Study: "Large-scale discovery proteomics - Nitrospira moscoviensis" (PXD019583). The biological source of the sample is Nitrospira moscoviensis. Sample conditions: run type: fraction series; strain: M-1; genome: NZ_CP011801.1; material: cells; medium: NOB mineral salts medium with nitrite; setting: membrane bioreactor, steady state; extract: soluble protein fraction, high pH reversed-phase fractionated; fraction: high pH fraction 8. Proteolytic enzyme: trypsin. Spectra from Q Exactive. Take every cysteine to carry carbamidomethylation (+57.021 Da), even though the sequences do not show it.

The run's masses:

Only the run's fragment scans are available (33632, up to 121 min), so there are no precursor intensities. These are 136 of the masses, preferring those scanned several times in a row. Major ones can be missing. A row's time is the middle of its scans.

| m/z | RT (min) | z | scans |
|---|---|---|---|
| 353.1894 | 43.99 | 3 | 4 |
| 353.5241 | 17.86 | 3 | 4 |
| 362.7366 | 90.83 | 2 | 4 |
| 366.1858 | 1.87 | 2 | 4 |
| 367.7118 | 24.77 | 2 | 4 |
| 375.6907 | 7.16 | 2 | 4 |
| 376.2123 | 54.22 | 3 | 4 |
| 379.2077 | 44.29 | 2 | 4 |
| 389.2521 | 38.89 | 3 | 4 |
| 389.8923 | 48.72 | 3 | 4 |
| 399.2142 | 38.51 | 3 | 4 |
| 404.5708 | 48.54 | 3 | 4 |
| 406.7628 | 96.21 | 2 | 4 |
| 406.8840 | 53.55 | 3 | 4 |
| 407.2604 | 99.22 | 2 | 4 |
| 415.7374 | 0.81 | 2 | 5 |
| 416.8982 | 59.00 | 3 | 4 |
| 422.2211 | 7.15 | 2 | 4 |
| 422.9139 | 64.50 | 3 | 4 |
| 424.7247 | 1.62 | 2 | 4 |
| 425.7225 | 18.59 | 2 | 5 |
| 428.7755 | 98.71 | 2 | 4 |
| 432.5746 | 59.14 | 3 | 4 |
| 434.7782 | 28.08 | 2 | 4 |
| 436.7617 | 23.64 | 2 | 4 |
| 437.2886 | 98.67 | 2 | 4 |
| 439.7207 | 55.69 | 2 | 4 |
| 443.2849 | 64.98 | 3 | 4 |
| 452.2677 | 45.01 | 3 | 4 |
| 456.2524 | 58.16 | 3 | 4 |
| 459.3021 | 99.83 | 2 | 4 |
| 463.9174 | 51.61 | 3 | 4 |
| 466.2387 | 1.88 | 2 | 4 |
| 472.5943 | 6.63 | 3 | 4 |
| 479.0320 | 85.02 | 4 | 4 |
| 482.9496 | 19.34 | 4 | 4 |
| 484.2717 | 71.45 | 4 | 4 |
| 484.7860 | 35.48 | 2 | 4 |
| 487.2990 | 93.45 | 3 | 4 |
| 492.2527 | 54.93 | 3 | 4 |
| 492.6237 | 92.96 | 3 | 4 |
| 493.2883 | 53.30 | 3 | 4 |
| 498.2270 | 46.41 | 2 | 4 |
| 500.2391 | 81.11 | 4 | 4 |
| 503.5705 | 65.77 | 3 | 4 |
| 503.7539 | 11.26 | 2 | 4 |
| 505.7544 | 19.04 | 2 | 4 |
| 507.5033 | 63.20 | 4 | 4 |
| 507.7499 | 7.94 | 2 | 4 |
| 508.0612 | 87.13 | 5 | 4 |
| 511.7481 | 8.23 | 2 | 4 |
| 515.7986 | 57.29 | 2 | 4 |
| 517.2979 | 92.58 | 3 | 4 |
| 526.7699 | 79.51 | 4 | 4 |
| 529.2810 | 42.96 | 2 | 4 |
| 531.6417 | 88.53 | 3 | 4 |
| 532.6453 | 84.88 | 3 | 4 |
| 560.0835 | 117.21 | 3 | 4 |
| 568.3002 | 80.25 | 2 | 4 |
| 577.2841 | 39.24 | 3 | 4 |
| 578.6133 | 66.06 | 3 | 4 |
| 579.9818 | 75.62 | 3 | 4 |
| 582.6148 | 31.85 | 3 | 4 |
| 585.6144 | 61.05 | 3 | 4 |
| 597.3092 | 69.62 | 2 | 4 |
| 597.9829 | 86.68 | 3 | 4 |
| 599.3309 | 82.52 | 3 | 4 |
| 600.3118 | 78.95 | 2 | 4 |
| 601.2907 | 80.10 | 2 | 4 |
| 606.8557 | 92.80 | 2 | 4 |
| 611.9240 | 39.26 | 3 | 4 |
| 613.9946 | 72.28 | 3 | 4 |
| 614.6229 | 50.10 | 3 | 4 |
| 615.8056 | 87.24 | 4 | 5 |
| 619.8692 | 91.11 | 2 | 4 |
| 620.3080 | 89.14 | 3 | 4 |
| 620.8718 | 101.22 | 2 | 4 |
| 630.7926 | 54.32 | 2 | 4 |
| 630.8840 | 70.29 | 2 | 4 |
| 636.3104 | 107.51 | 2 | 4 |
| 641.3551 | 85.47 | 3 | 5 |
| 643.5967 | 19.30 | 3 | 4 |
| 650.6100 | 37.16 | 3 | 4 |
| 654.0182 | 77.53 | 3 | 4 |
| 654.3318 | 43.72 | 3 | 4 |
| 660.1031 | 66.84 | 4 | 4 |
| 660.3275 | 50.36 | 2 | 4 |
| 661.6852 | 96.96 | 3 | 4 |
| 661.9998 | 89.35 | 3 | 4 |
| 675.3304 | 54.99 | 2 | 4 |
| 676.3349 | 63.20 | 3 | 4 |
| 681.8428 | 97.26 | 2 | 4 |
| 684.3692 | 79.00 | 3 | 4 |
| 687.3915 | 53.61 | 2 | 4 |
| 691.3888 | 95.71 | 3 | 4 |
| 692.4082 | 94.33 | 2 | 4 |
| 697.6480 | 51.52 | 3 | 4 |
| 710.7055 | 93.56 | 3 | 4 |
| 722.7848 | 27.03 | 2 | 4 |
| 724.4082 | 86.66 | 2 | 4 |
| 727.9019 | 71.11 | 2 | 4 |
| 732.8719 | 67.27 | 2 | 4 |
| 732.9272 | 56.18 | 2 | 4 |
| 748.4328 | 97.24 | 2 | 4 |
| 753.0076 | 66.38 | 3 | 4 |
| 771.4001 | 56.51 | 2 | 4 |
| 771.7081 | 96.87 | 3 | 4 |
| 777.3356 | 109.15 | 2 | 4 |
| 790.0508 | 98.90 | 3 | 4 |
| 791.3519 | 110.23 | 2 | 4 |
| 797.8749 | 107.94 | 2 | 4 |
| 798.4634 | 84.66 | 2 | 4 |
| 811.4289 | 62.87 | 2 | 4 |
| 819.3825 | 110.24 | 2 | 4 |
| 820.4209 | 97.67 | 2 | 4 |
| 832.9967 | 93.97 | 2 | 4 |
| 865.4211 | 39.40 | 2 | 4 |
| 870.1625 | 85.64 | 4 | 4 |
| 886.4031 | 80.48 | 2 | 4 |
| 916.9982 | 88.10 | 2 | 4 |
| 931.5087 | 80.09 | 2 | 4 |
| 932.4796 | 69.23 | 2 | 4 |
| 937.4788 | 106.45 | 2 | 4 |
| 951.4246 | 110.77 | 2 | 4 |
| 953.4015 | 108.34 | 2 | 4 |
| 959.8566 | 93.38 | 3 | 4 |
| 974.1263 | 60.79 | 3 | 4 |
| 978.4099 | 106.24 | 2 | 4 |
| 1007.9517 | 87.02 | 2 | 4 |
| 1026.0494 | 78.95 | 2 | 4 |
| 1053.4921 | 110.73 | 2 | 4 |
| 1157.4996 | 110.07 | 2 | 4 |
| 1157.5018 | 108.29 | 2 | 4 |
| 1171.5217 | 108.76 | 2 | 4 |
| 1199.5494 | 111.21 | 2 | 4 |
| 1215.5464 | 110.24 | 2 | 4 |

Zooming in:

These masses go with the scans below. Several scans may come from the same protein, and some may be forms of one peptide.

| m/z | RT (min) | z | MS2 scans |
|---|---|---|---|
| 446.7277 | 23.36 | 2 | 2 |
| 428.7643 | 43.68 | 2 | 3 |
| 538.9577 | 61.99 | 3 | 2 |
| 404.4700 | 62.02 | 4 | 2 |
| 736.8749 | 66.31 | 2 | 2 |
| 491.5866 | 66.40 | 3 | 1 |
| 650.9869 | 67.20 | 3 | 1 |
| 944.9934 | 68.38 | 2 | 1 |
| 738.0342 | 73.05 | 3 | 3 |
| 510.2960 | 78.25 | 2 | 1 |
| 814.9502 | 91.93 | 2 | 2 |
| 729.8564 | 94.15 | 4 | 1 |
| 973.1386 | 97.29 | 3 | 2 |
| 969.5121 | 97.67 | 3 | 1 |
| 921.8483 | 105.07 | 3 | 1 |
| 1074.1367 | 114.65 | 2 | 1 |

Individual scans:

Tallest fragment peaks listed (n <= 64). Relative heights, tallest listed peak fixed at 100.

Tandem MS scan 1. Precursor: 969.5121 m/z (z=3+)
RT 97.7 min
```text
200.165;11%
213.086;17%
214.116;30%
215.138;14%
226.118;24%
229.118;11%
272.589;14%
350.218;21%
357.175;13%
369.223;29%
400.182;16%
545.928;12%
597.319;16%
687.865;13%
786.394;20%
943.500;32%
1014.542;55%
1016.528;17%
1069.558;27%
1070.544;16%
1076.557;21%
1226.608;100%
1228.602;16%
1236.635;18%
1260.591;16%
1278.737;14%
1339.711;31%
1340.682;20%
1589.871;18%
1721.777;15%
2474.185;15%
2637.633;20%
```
Peptide candidates:
- NVADVMRPVSPSLTVLPDAPVIQAMER via the M+1 peak (prob. 90%)
Peak assignments: {"internal-PD": 213.086, "b2+": 214.116, "internal-LT": 215.138, "b4+": 400.182, "b7+": 786.394, "y8+": 943.500, "y9+": 1014.542, "b10+": 1069.558, "y11+": 1226.608, "y12+": 1339.711}

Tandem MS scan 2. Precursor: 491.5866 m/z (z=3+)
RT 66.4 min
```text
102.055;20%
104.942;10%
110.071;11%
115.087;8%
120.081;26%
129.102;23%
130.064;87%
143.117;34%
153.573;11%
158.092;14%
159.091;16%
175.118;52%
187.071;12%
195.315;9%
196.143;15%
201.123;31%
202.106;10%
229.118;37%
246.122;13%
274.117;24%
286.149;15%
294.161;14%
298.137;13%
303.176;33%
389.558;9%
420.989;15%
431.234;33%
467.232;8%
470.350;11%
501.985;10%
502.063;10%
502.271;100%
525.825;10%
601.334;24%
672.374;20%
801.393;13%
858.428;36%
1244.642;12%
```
Peptide candidates:
- VESWIGEAVAQGAR (prob. 99%)
Peak assignments: {"imm E": 102.055, "y1-NH3+": 158.092, "imm W": 159.091, "y1+": 175.118, "internal-GE": 187.071, "a2+": 201.123, "b2+": 229.118, "internal-SW-CO": 246.122, "internal-SW": 274.117, "y3-NH3+": 286.149, "b3-H2O+": 298.137, "y3+": 303.176, "y4+": 431.234, "y5+": 502.271, "y6+": 601.334, "y7+": 672.374, "y9+": 858.428, "y12+": 1244.642}

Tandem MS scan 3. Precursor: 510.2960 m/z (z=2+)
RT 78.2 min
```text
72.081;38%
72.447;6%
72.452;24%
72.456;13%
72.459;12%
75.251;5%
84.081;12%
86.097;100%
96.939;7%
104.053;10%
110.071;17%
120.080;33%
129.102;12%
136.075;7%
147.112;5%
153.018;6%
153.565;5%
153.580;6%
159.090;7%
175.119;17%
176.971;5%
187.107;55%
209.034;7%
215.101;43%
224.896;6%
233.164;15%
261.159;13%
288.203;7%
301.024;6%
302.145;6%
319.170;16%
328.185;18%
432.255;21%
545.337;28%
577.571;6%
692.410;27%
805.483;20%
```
Peptide candidates:
- DVLFILGSR (prob. 99%)
Peak assignments: {"imm V": 72.081, "imm L/I": 86.097, "imm F": 120.080, "y1+": 175.119, "a2+": 187.107, "b2+": 215.101, "internal-LF-CO": 233.164, "internal-LF": 261.159, "y3-NH3+": 302.145, "y3+": 319.170, "b3+": 328.185, "y4+": 432.255, "y5+": 545.337, "y6+": 692.410, "y7+": 805.483}

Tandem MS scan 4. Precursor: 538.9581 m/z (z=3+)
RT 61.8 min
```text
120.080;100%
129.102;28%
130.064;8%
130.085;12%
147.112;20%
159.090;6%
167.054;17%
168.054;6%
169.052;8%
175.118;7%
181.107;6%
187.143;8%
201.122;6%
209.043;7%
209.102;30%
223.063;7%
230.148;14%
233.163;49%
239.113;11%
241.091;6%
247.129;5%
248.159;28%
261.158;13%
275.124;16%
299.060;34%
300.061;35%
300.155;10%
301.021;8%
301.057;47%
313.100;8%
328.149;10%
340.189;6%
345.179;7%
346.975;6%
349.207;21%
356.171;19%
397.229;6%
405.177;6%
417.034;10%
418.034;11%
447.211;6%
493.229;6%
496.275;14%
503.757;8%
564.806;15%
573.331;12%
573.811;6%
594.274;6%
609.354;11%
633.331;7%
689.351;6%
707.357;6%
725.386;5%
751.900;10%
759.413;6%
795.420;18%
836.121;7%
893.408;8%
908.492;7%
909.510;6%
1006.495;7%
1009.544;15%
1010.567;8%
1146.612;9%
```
Peptide candidates:
- IFAHHTIADLFTTK (prob. 99%)
Peak assignments: {"imm F": 120.080, "y1-H2O+": 129.102, "y1-NH3+": 130.085, "y1+": 147.112, "internal-AH-CO": 181.107, "internal-AH": 209.102, "y2-H2O+": 230.148, "a2+": 233.163, "internal-HT": 239.113, "internal-HH-CO": 247.129, "y2+": 248.159, "b2+": 261.158, "internal-HH": 275.124, "internal-IAD": 300.155, "b6-H2O++": 345.179, "y3+": 349.207, "internal-FAH": 356.171, "internal-FAHH": 493.229, "y4+": 496.275, "b9++": 503.757, "y10-H2O++": 564.806, "y10++": 573.811, "y5+": 609.354, "y11-H2O++": 633.331, "b6-H2O+": 689.351, "b6+": 707.357, "y7+": 795.420, "y8+": 908.492, "b9+": 1006.495, "y9+": 1009.544, "y10+": 1146.612}

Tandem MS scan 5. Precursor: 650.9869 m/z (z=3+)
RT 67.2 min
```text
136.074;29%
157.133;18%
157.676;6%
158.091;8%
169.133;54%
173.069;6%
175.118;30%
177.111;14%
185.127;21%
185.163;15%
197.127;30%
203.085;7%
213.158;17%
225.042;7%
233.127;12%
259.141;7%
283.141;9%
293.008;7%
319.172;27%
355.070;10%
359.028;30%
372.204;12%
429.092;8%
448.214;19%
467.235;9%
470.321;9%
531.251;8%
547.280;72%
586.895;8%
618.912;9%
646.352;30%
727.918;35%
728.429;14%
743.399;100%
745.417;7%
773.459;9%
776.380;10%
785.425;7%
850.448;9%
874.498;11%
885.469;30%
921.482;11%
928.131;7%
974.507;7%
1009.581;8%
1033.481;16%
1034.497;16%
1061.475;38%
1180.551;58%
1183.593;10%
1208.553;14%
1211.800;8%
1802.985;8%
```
Peptide candidates:
- YFRPYGYGGFPVVESGR (prob. 99%)
Peak assignments: {"imm Y": 136.074, "y1-NH3+": 158.091, "internal-PV-CO": 169.133, "y1+": 175.118, "internal-PV": 197.127, "a2+": 283.141, "y3+": 319.172, "y7++": 372.204, "y4+": 448.214, "b3+": 467.235, "b9++": 531.251, "y5+": 547.280, "y6+": 646.352, "y7+": 743.399, "a9+": 1033.481, "b9+": 1061.475, "a10+": 1180.551, "b10+": 1208.553}

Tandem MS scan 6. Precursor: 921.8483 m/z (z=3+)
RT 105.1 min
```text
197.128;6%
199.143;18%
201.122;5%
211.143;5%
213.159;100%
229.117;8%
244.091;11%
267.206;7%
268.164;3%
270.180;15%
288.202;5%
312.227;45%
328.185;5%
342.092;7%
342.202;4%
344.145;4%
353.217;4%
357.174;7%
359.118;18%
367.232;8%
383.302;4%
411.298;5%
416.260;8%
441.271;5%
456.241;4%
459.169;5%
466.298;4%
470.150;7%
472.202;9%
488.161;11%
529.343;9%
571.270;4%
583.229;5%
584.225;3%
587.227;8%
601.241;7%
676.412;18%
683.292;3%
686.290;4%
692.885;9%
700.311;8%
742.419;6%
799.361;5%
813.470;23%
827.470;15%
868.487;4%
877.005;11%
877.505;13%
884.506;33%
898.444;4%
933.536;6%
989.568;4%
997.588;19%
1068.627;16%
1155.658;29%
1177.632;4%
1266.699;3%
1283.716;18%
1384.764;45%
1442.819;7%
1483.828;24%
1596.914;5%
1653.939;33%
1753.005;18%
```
Peptide candidates:
- LVVVEDDQIVGLVTQSAIAHFLQLR (prob. 99%)
Peak assignments: {"internal-VV": 199.143, "internal-VT": 201.122, "b2+": 213.159, "internal-VE": 229.117, "internal-DQ": 244.091, "internal-IVG": 270.180, "y2+": 288.202, "b3+": 312.227, "internal-VVE": 328.185, "internal-VED": 344.145, "internal-DQI": 357.174, "internal-DDQ": 359.118, "a4+": 383.302, "b4+": 411.298, "y3+": 416.260, "internal-DQIV": 456.241, "internal-VEDD": 459.169, "internal-DDQI": 472.202, "internal-EDDQ": 488.161, "y4+": 529.343, "y5+": 676.412, "y12++": 692.885, "y13++": 742.419, "y6+": 813.470, "y15++": 827.470, "y16-NH3++": 868.487, "y16++": 877.005, "y16++ M+1": 877.505, "y7+": 884.506, "b8+": 898.444, "y8+": 997.588, "y9+": 1068.627, "y10+": 1155.658, "y11-NH3+": 1266.699, "y11+": 1283.716, "y12+": 1384.764, "y13+": 1483.828, "y14+": 1596.914, "y15+": 1653.939, "y16+": 1753.005}

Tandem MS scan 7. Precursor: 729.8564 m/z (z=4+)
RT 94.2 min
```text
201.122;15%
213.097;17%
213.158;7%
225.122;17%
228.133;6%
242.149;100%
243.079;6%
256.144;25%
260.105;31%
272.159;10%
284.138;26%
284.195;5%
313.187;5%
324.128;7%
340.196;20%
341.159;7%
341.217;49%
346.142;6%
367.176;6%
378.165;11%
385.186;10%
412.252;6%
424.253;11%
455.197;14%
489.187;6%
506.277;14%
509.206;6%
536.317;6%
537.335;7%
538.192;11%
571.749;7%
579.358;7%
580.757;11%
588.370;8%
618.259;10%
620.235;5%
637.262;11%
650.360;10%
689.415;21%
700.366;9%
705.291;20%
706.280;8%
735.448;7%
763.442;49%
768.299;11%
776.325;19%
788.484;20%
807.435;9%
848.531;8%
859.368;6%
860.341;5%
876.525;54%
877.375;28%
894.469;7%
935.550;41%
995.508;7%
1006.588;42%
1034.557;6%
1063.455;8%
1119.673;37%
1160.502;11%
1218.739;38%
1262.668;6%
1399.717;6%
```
Peptide candidates:
- MQYDVMIPGGKPVGGLIPWTASYNQGH (prob. 99%)
Peak assignments: {"y2+": 213.097, "internal-GGL": 228.133, "b2-NH3+": 243.079, "b2+": 260.105, "internal-GLI": 284.195, "y3-NH3+": 324.128, "internal-PGGK": 340.196, "y3+": 341.159, "internal-DVM": 346.142, "internal-PWT-H2O": 367.176, "internal-YDV": 378.165, "internal-PWT": 385.186, "internal-PVGGL": 424.253, "y4+": 455.197, "internal-YDVM": 509.206, "internal-PGGKPV": 536.317, "internal-PVGGLI": 537.335, "b4+": 538.192, "y10-H2O++": 571.749, "y10++": 580.757, "y5+": 618.259, "b5-NH3+": 620.235, "b5+": 637.262, "y6+": 705.291, "b6+": 768.299, "y7+": 776.325, "y8-H2O+": 859.368, "y8-NH3+": 860.341, "y8+": 877.375, "y9+": 1063.455, "y10+": 1160.502}
Further peaks fit a co-eluting peptide: LQVLAFVTTQLVK, 2+, precursor 730.44. Ions: b2+ 242.149, b3+ 341.217, y5+ 588.370, y6+ 689.415, y7+ 788.484, y8+ 935.550, y9+ 1006.588, y10+ 1119.673, y11+ 1218.739

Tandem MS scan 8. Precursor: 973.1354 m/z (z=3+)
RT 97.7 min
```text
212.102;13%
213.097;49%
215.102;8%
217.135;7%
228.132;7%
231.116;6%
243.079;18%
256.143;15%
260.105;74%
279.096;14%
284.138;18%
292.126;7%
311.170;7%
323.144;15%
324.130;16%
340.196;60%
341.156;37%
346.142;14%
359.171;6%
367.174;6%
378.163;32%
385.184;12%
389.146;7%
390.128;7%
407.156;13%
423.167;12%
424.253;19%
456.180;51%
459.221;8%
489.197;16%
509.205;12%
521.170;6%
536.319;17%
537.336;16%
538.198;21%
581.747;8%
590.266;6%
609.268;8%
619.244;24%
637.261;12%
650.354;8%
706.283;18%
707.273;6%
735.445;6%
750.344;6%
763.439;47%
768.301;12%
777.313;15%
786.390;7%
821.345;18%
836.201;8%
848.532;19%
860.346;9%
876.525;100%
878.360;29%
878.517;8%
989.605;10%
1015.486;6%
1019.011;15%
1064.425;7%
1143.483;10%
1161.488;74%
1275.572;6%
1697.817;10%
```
Compared with scan 7, the neutral mass is about 0.99 Da heavier. Recurring here: that scan's b2+, b4+, b5+, b6+, y2+ and y3+. Shifted by that mass: scan 7's y4+ to 456.180, y5+ to 619.244, y6+ to 706.283, y7+ to 777.313, y8+ to 878.360.
Peptide candidates:
- MQYDVMIPGGKPVGGLIPWTASYN[Deamidated]QGH (prob. 99%)
Peak assignments: {"internal-PGG": 212.102, "y2+": 213.097, "internal-DV": 215.102, "internal-GGL": 228.132, "internal-VM": 231.116, "b2-NH3+": 243.079, "internal-PW-CO": 256.143, "b2+": 260.105, "internal-YD": 279.096, "internal-PW": 284.138, "internal-QY": 292.126, "internal-PVGG": 311.170, "y3-H2O+": 323.144, "y3-NH3+": 324.130, "internal-PGGK": 340.196, "y3+": 341.156, "internal-DVM": 346.142, "internal-WTA": 359.171, "internal-PWT-H2O": 367.174, "internal-YDV": 378.163, "internal-PWT": 385.184, "internal-QYD": 407.156, "b3+": 423.167, "internal-PVGGL": 424.253, "y4+": 456.180, "internal-DVMI": 459.221, "internal-YDVM": 509.205, "b4-NH3+": 521.170, "internal-PGGKPV": 536.319, "internal-PVGGLI": 537.336, "b4+": 538.198, "a5+": 609.268, "y5+": 619.244, "b5+": 637.261, "y6+": 706.283, "b6+": 768.301, "y7+": 777.313, "y8-H2O+": 860.346, "y8+": 878.360, "y20++": 1019.011, "y9+": 1064.425, "y10-H2O+": 1143.483, "y10+": 1161.488, "y16+": 1697.817}

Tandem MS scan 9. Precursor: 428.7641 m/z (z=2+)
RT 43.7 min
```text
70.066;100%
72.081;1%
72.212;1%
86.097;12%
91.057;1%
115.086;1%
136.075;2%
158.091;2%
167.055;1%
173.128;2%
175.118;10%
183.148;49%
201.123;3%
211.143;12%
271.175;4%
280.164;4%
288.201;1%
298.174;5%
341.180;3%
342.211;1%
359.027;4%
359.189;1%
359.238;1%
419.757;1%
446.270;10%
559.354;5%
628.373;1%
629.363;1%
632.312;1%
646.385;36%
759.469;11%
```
Peptide candidates:
- PLSISALR (prob. 99%)
Peak assignments: {"imm P": 70.066, "imm L/I": 86.097, "y1-NH3+": 158.091, "internal-LS-CO": 173.128, "y1+": 175.118, "a2+": 183.148, "internal-LS": 201.123, "b2+": 211.143, "y2-NH3+": 271.175, "b3-H2O+": 280.164, "y2+": 288.201, "b3+": 298.174, "y3-NH3+": 342.211, "internal-SISA": 359.189, "y3+": 359.238, "prec-H2O++": 419.757, "y4+": 446.270, "y5+": 559.354, "y6-H2O+": 628.373, "y6-NH3+": 629.363, "y6+": 646.385, "y7+": 759.469}

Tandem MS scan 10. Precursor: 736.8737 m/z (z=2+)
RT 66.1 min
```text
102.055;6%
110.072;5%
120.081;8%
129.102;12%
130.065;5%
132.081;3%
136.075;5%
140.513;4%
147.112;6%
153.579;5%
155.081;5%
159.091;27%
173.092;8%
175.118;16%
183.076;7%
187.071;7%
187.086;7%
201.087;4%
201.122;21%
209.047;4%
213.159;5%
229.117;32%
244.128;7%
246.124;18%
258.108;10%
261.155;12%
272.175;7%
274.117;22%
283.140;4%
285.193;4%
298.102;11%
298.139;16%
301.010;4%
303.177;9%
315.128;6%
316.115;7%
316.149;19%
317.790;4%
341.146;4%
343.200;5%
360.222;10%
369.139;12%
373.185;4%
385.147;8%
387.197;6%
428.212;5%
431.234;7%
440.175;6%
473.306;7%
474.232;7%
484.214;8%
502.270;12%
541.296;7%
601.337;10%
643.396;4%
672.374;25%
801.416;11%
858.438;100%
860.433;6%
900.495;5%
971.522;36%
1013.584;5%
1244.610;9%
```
The same neutral mass as scan 2, in a different charge state and at about the same time. The peaks in common include scan 2's b2+, y1+, y3+, y4+, y5+, y6+, y7+ and y9+.
Peptide candidates:
- VESWIGEAVAQGAR (prob. 99%)
Peak assignments: {"imm E": 102.055, "imm W": 159.091, "internal-EA-CO": 173.092, "y1+": 175.118, "internal-EA-H2O": 183.076, "internal-GE": 187.071, "internal-EA": 201.087, "a2+": 201.122, "b2+": 229.117, "internal-SW-CO": 246.124, "internal-GEA": 258.108, "internal-SW": 274.117, "b3-H2O+": 298.139, "y3+": 303.177, "b3+": 316.149, "y4+": 431.234, "b4-H2O+": 484.214, "y5+": 502.270, "y6+": 601.337, "y7+": 672.374, "y8+": 801.416, "y9+": 858.438, "y10+": 971.522}

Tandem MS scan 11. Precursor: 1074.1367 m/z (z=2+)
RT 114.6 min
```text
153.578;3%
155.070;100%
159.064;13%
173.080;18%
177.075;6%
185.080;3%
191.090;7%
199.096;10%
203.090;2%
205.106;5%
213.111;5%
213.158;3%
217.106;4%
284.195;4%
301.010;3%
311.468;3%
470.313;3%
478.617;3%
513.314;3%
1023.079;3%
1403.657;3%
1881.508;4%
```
Peptide candidates: unassigned

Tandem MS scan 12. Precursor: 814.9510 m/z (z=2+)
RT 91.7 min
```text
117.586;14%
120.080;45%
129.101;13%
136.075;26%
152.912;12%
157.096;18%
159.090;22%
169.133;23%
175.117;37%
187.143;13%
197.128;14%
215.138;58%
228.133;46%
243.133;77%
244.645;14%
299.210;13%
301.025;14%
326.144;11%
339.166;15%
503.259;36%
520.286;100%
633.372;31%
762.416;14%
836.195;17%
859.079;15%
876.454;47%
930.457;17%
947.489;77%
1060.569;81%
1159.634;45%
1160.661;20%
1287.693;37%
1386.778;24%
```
Peptide candidates:
- LEVGAVLANEIPTFR (prob. 99%)
Peak assignments: {"imm F": 120.080, "internal-VG-CO": 129.101, "internal-VG": 157.096, "y1+": 175.117, "a2+": 215.138, "internal-VGA": 228.133, "b2+": 243.133, "y4-NH3+": 503.259, "y4+": 520.286, "y5+": 633.372, "y6+": 762.416, "y7+": 876.454, "y8-NH3+": 930.457, "y8+": 947.489, "y9+": 1060.569, "y10+": 1159.634, "y12+": 1287.693, "y13+": 1386.778}

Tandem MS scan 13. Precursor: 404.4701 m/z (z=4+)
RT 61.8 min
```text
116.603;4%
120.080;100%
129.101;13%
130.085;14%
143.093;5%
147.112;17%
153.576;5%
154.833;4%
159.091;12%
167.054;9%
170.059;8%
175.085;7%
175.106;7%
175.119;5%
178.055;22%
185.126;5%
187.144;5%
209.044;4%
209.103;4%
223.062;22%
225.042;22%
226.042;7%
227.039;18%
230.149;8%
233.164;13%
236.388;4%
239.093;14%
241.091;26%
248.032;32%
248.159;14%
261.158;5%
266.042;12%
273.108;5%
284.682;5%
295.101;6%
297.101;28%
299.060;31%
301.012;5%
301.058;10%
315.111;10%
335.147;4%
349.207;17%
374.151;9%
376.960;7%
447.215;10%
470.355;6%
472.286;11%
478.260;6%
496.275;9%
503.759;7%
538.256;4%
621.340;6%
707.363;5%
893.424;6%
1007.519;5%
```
The same neutral mass as scan 4, in a different charge state and at about the same time. Recurring here: that scan's b2+, b6+, b9++, y1+, y2+, y3+ and y4+.
Peptide candidates:
- IFAHHTIADLFTTK (prob. 99%)
Peak assignments: {"imm F": 120.080, "y1-H2O+": 129.101, "y1-NH3+": 130.085, "y1+": 147.112, "y3++": 175.106, "y2-H2O+": 230.149, "a2+": 233.164, "y2+": 248.159, "b2+": 261.158, "y3+": 349.207, "y4-H2O+": 478.260, "y4+": 496.275, "b9++": 503.759, "b6+": 707.363}

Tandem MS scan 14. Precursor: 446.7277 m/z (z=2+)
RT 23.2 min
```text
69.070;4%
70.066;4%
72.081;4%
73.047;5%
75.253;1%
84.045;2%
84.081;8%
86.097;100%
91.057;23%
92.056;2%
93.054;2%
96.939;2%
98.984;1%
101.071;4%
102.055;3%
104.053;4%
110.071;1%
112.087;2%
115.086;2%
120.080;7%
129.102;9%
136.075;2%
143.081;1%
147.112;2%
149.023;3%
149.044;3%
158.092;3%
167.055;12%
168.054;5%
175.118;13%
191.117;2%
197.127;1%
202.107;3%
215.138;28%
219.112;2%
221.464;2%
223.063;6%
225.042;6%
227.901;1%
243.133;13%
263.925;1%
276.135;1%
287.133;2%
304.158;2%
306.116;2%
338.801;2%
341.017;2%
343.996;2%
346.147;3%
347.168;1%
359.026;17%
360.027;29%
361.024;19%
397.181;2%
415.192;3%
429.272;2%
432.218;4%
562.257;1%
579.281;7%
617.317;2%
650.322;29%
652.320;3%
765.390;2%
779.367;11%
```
Peptide candidates:
- IEAFQER (prob. 99%)
Peak assignments: {"imm E-H2O": 84.045, "imm L/I": 86.097, "imm Q": 101.071, "imm E": 102.055, "imm R-NH3": 112.087, "imm F": 120.080, "y1-NH3+": 158.092, "y1+": 175.118, "internal-AF-CO": 191.117, "a2+": 215.138, "internal-AF": 219.112, "b2+": 243.133, "internal-FQ": 276.135, "y2-NH3+": 287.133, "y2+": 304.158, "internal-AFQ": 347.168, "y3-NH3+": 415.192, "y3+": 432.218, "y4-NH3+": 562.257, "y4+": 579.281, "y5+": 650.322, "y6+": 779.367}

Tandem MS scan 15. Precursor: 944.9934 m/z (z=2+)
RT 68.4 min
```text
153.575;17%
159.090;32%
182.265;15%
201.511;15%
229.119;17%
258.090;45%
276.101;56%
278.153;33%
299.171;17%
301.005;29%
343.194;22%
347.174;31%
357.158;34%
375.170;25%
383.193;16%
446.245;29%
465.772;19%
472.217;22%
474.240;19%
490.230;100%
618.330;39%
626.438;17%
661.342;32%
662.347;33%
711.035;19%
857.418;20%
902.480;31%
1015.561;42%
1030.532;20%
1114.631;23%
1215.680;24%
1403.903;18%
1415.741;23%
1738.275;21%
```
Peptide candidates:
- MGSVVEATVLANVKPDMK (prob. 99%)
Peak assignments: {"internal-VE": 229.119, "b3-H2O+": 258.090, "b3+": 276.101, "y2+": 278.153, "internal-LAN": 299.171, "a4+": 347.174, "b4-H2O+": 357.158, "b4+": 375.170, "a5+": 446.245, "y4-H2O+": 472.217, "b5+": 474.240, "y4+": 490.230, "y5+": 618.330, "y8+": 902.480, "y9+": 1015.561, "y10+": 1114.631, "y11+": 1215.680, "y13+": 1415.741}

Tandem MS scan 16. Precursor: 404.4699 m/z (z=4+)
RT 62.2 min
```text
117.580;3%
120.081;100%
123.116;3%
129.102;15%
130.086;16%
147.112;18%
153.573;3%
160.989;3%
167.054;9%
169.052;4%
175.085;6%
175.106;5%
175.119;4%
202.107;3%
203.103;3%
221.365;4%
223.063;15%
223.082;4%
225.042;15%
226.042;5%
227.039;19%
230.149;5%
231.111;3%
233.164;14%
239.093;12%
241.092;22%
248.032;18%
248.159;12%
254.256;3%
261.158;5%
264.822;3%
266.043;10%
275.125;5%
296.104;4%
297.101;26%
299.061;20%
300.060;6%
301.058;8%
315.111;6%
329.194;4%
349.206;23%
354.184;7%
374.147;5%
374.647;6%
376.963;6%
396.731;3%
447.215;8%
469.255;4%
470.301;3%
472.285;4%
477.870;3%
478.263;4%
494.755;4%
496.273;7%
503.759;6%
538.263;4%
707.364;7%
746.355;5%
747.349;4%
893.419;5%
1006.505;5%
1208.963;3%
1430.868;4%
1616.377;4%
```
Same precursor as scan 13 and at about the same time. Recurring here: scan 13's b2+, b6+, b9++, y1+, y2+, y3+, y3++ and y4+.
Peptide candidates:
- IFAHHTIADLFTTK (prob. 99%)
Peak assignments: {"imm F": 120.081, "y1-H2O+": 129.102, "y1-NH3+": 130.086, "y1+": 147.112, "y3++": 175.106, "internal-TT": 203.103, "y2-H2O+": 230.149, "a2+": 233.164, "y2+": 248.159, "b2+": 261.158, "internal-HH": 275.125, "y3+": 349.206, "b6++": 354.184, "b4+": 469.255, "y4-H2O+": 478.263, "b9-H2O++": 494.755, "y4+": 496.273, "b9++": 503.759, "b6+": 707.364, "b9+": 1006.505}

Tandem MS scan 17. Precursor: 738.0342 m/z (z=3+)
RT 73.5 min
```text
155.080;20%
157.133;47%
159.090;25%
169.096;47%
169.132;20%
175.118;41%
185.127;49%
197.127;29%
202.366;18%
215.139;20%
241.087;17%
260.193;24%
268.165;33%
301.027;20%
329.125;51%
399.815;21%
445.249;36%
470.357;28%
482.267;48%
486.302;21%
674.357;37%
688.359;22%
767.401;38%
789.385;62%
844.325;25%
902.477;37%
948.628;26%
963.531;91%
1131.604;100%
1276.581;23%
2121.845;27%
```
Peptide candidates:
- AGDPTDDATVVGPLIDQTAAQR via the M+1 peak (prob. 90%)
Peak assignments: {"y1+": 175.118, "internal-GPL": 268.165, "y4+": 445.249, "y6+": 674.357, "y7+": 789.385, "b9+": 844.325, "y8+": 902.477}

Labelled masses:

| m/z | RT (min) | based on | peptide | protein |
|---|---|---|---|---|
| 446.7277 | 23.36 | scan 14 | IEAFQER | Uncharacterized protein (A0A0K2GIZ3) |
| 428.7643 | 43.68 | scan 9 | PLSISALR | Uncharacterized protein (A0A0K2GIZ3) |
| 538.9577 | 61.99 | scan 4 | IFAHHTIADLFTTK | NAD-dependent aldehyde dehydrogenase (A0A0K2GIB6) |
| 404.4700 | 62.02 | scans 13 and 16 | IFAHHTIADLFTTK | NAD-dependent aldehyde dehydrogenase (A0A0K2GIB6) |
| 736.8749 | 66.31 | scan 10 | VESWIGEAVAQGAR | NAD-dependent aldehyde dehydrogenase (A0A0K2GIB6) |
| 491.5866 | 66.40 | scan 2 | VESWIGEAVAQGAR | NAD-dependent aldehyde dehydrogenase (A0A0K2GIB6) |
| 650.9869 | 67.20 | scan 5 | YFRPYGYGGFPVVESGR | Zinc metalloprotease (A0A0K2G7N7) |
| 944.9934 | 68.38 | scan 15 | MGSVVEATVLANVKPDMK | NAD-dependent aldehyde dehydrogenase (A0A0K2GIB6) |
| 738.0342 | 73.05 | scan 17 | AGDPTDDATVVGPLIDQTAAQR via the M+1 peak | NAD-dependent aldehyde dehydrogenase (A0A0K2GIB6) |
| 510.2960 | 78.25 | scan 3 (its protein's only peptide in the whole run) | DVLFILGSR | rlp (rests on one peptide) |
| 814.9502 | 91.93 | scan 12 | LEVGAVLANEIPTFR | NAD-dependent aldehyde dehydrogenase (A0A0K2GIB6) |
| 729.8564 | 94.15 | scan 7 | MQYDVMIPGGKPVGGLIPWTASYNQGH | Uncharacterized protein (A0A0K2GIZ3) |
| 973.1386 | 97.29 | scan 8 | MQYDVMIPGGKPVGGLIPWTASYN[Deamidated]QGH | Uncharacterized protein (A0A0K2GIZ3) |
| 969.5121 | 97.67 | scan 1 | NVADVMRPVSPSLTVLPDAPVIQAMER via the M+1 peak | Zinc metalloprotease (A0A0K2G7N7) |
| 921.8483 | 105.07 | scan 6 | LVVVEDDQIVGLVTQSAIAHFLQLR | Zinc metalloprotease (A0A0K2G7N7) |
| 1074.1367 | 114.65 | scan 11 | no label | - |

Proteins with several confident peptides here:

- Scans 1, 5 and 6: 3 peptides of Zinc metalloprotease (NITMOv2_0527, A0A0K2G7N7). These scans cover residues 284-300, 322-348 and 357-381 of its 385 residues.
- Scans 2, 4, 10, 12, 13, 15, 16 and 17: 5 peptides of NAD-dependent aldehyde dehydrogenase (NITMOv2_4299, A0A0K2GIB6). These scans cover residues 288-301, 311-346, 354-371 and 423-437 of its 480 residues.
- Scans 7, 8, 9 and 14: 3 peptides of Uncharacterized protein (NITMOv2_4475, A0A0K2GIZ3). These scans cover residues 27-33, 152-159 and 192-218 of its 218 residues.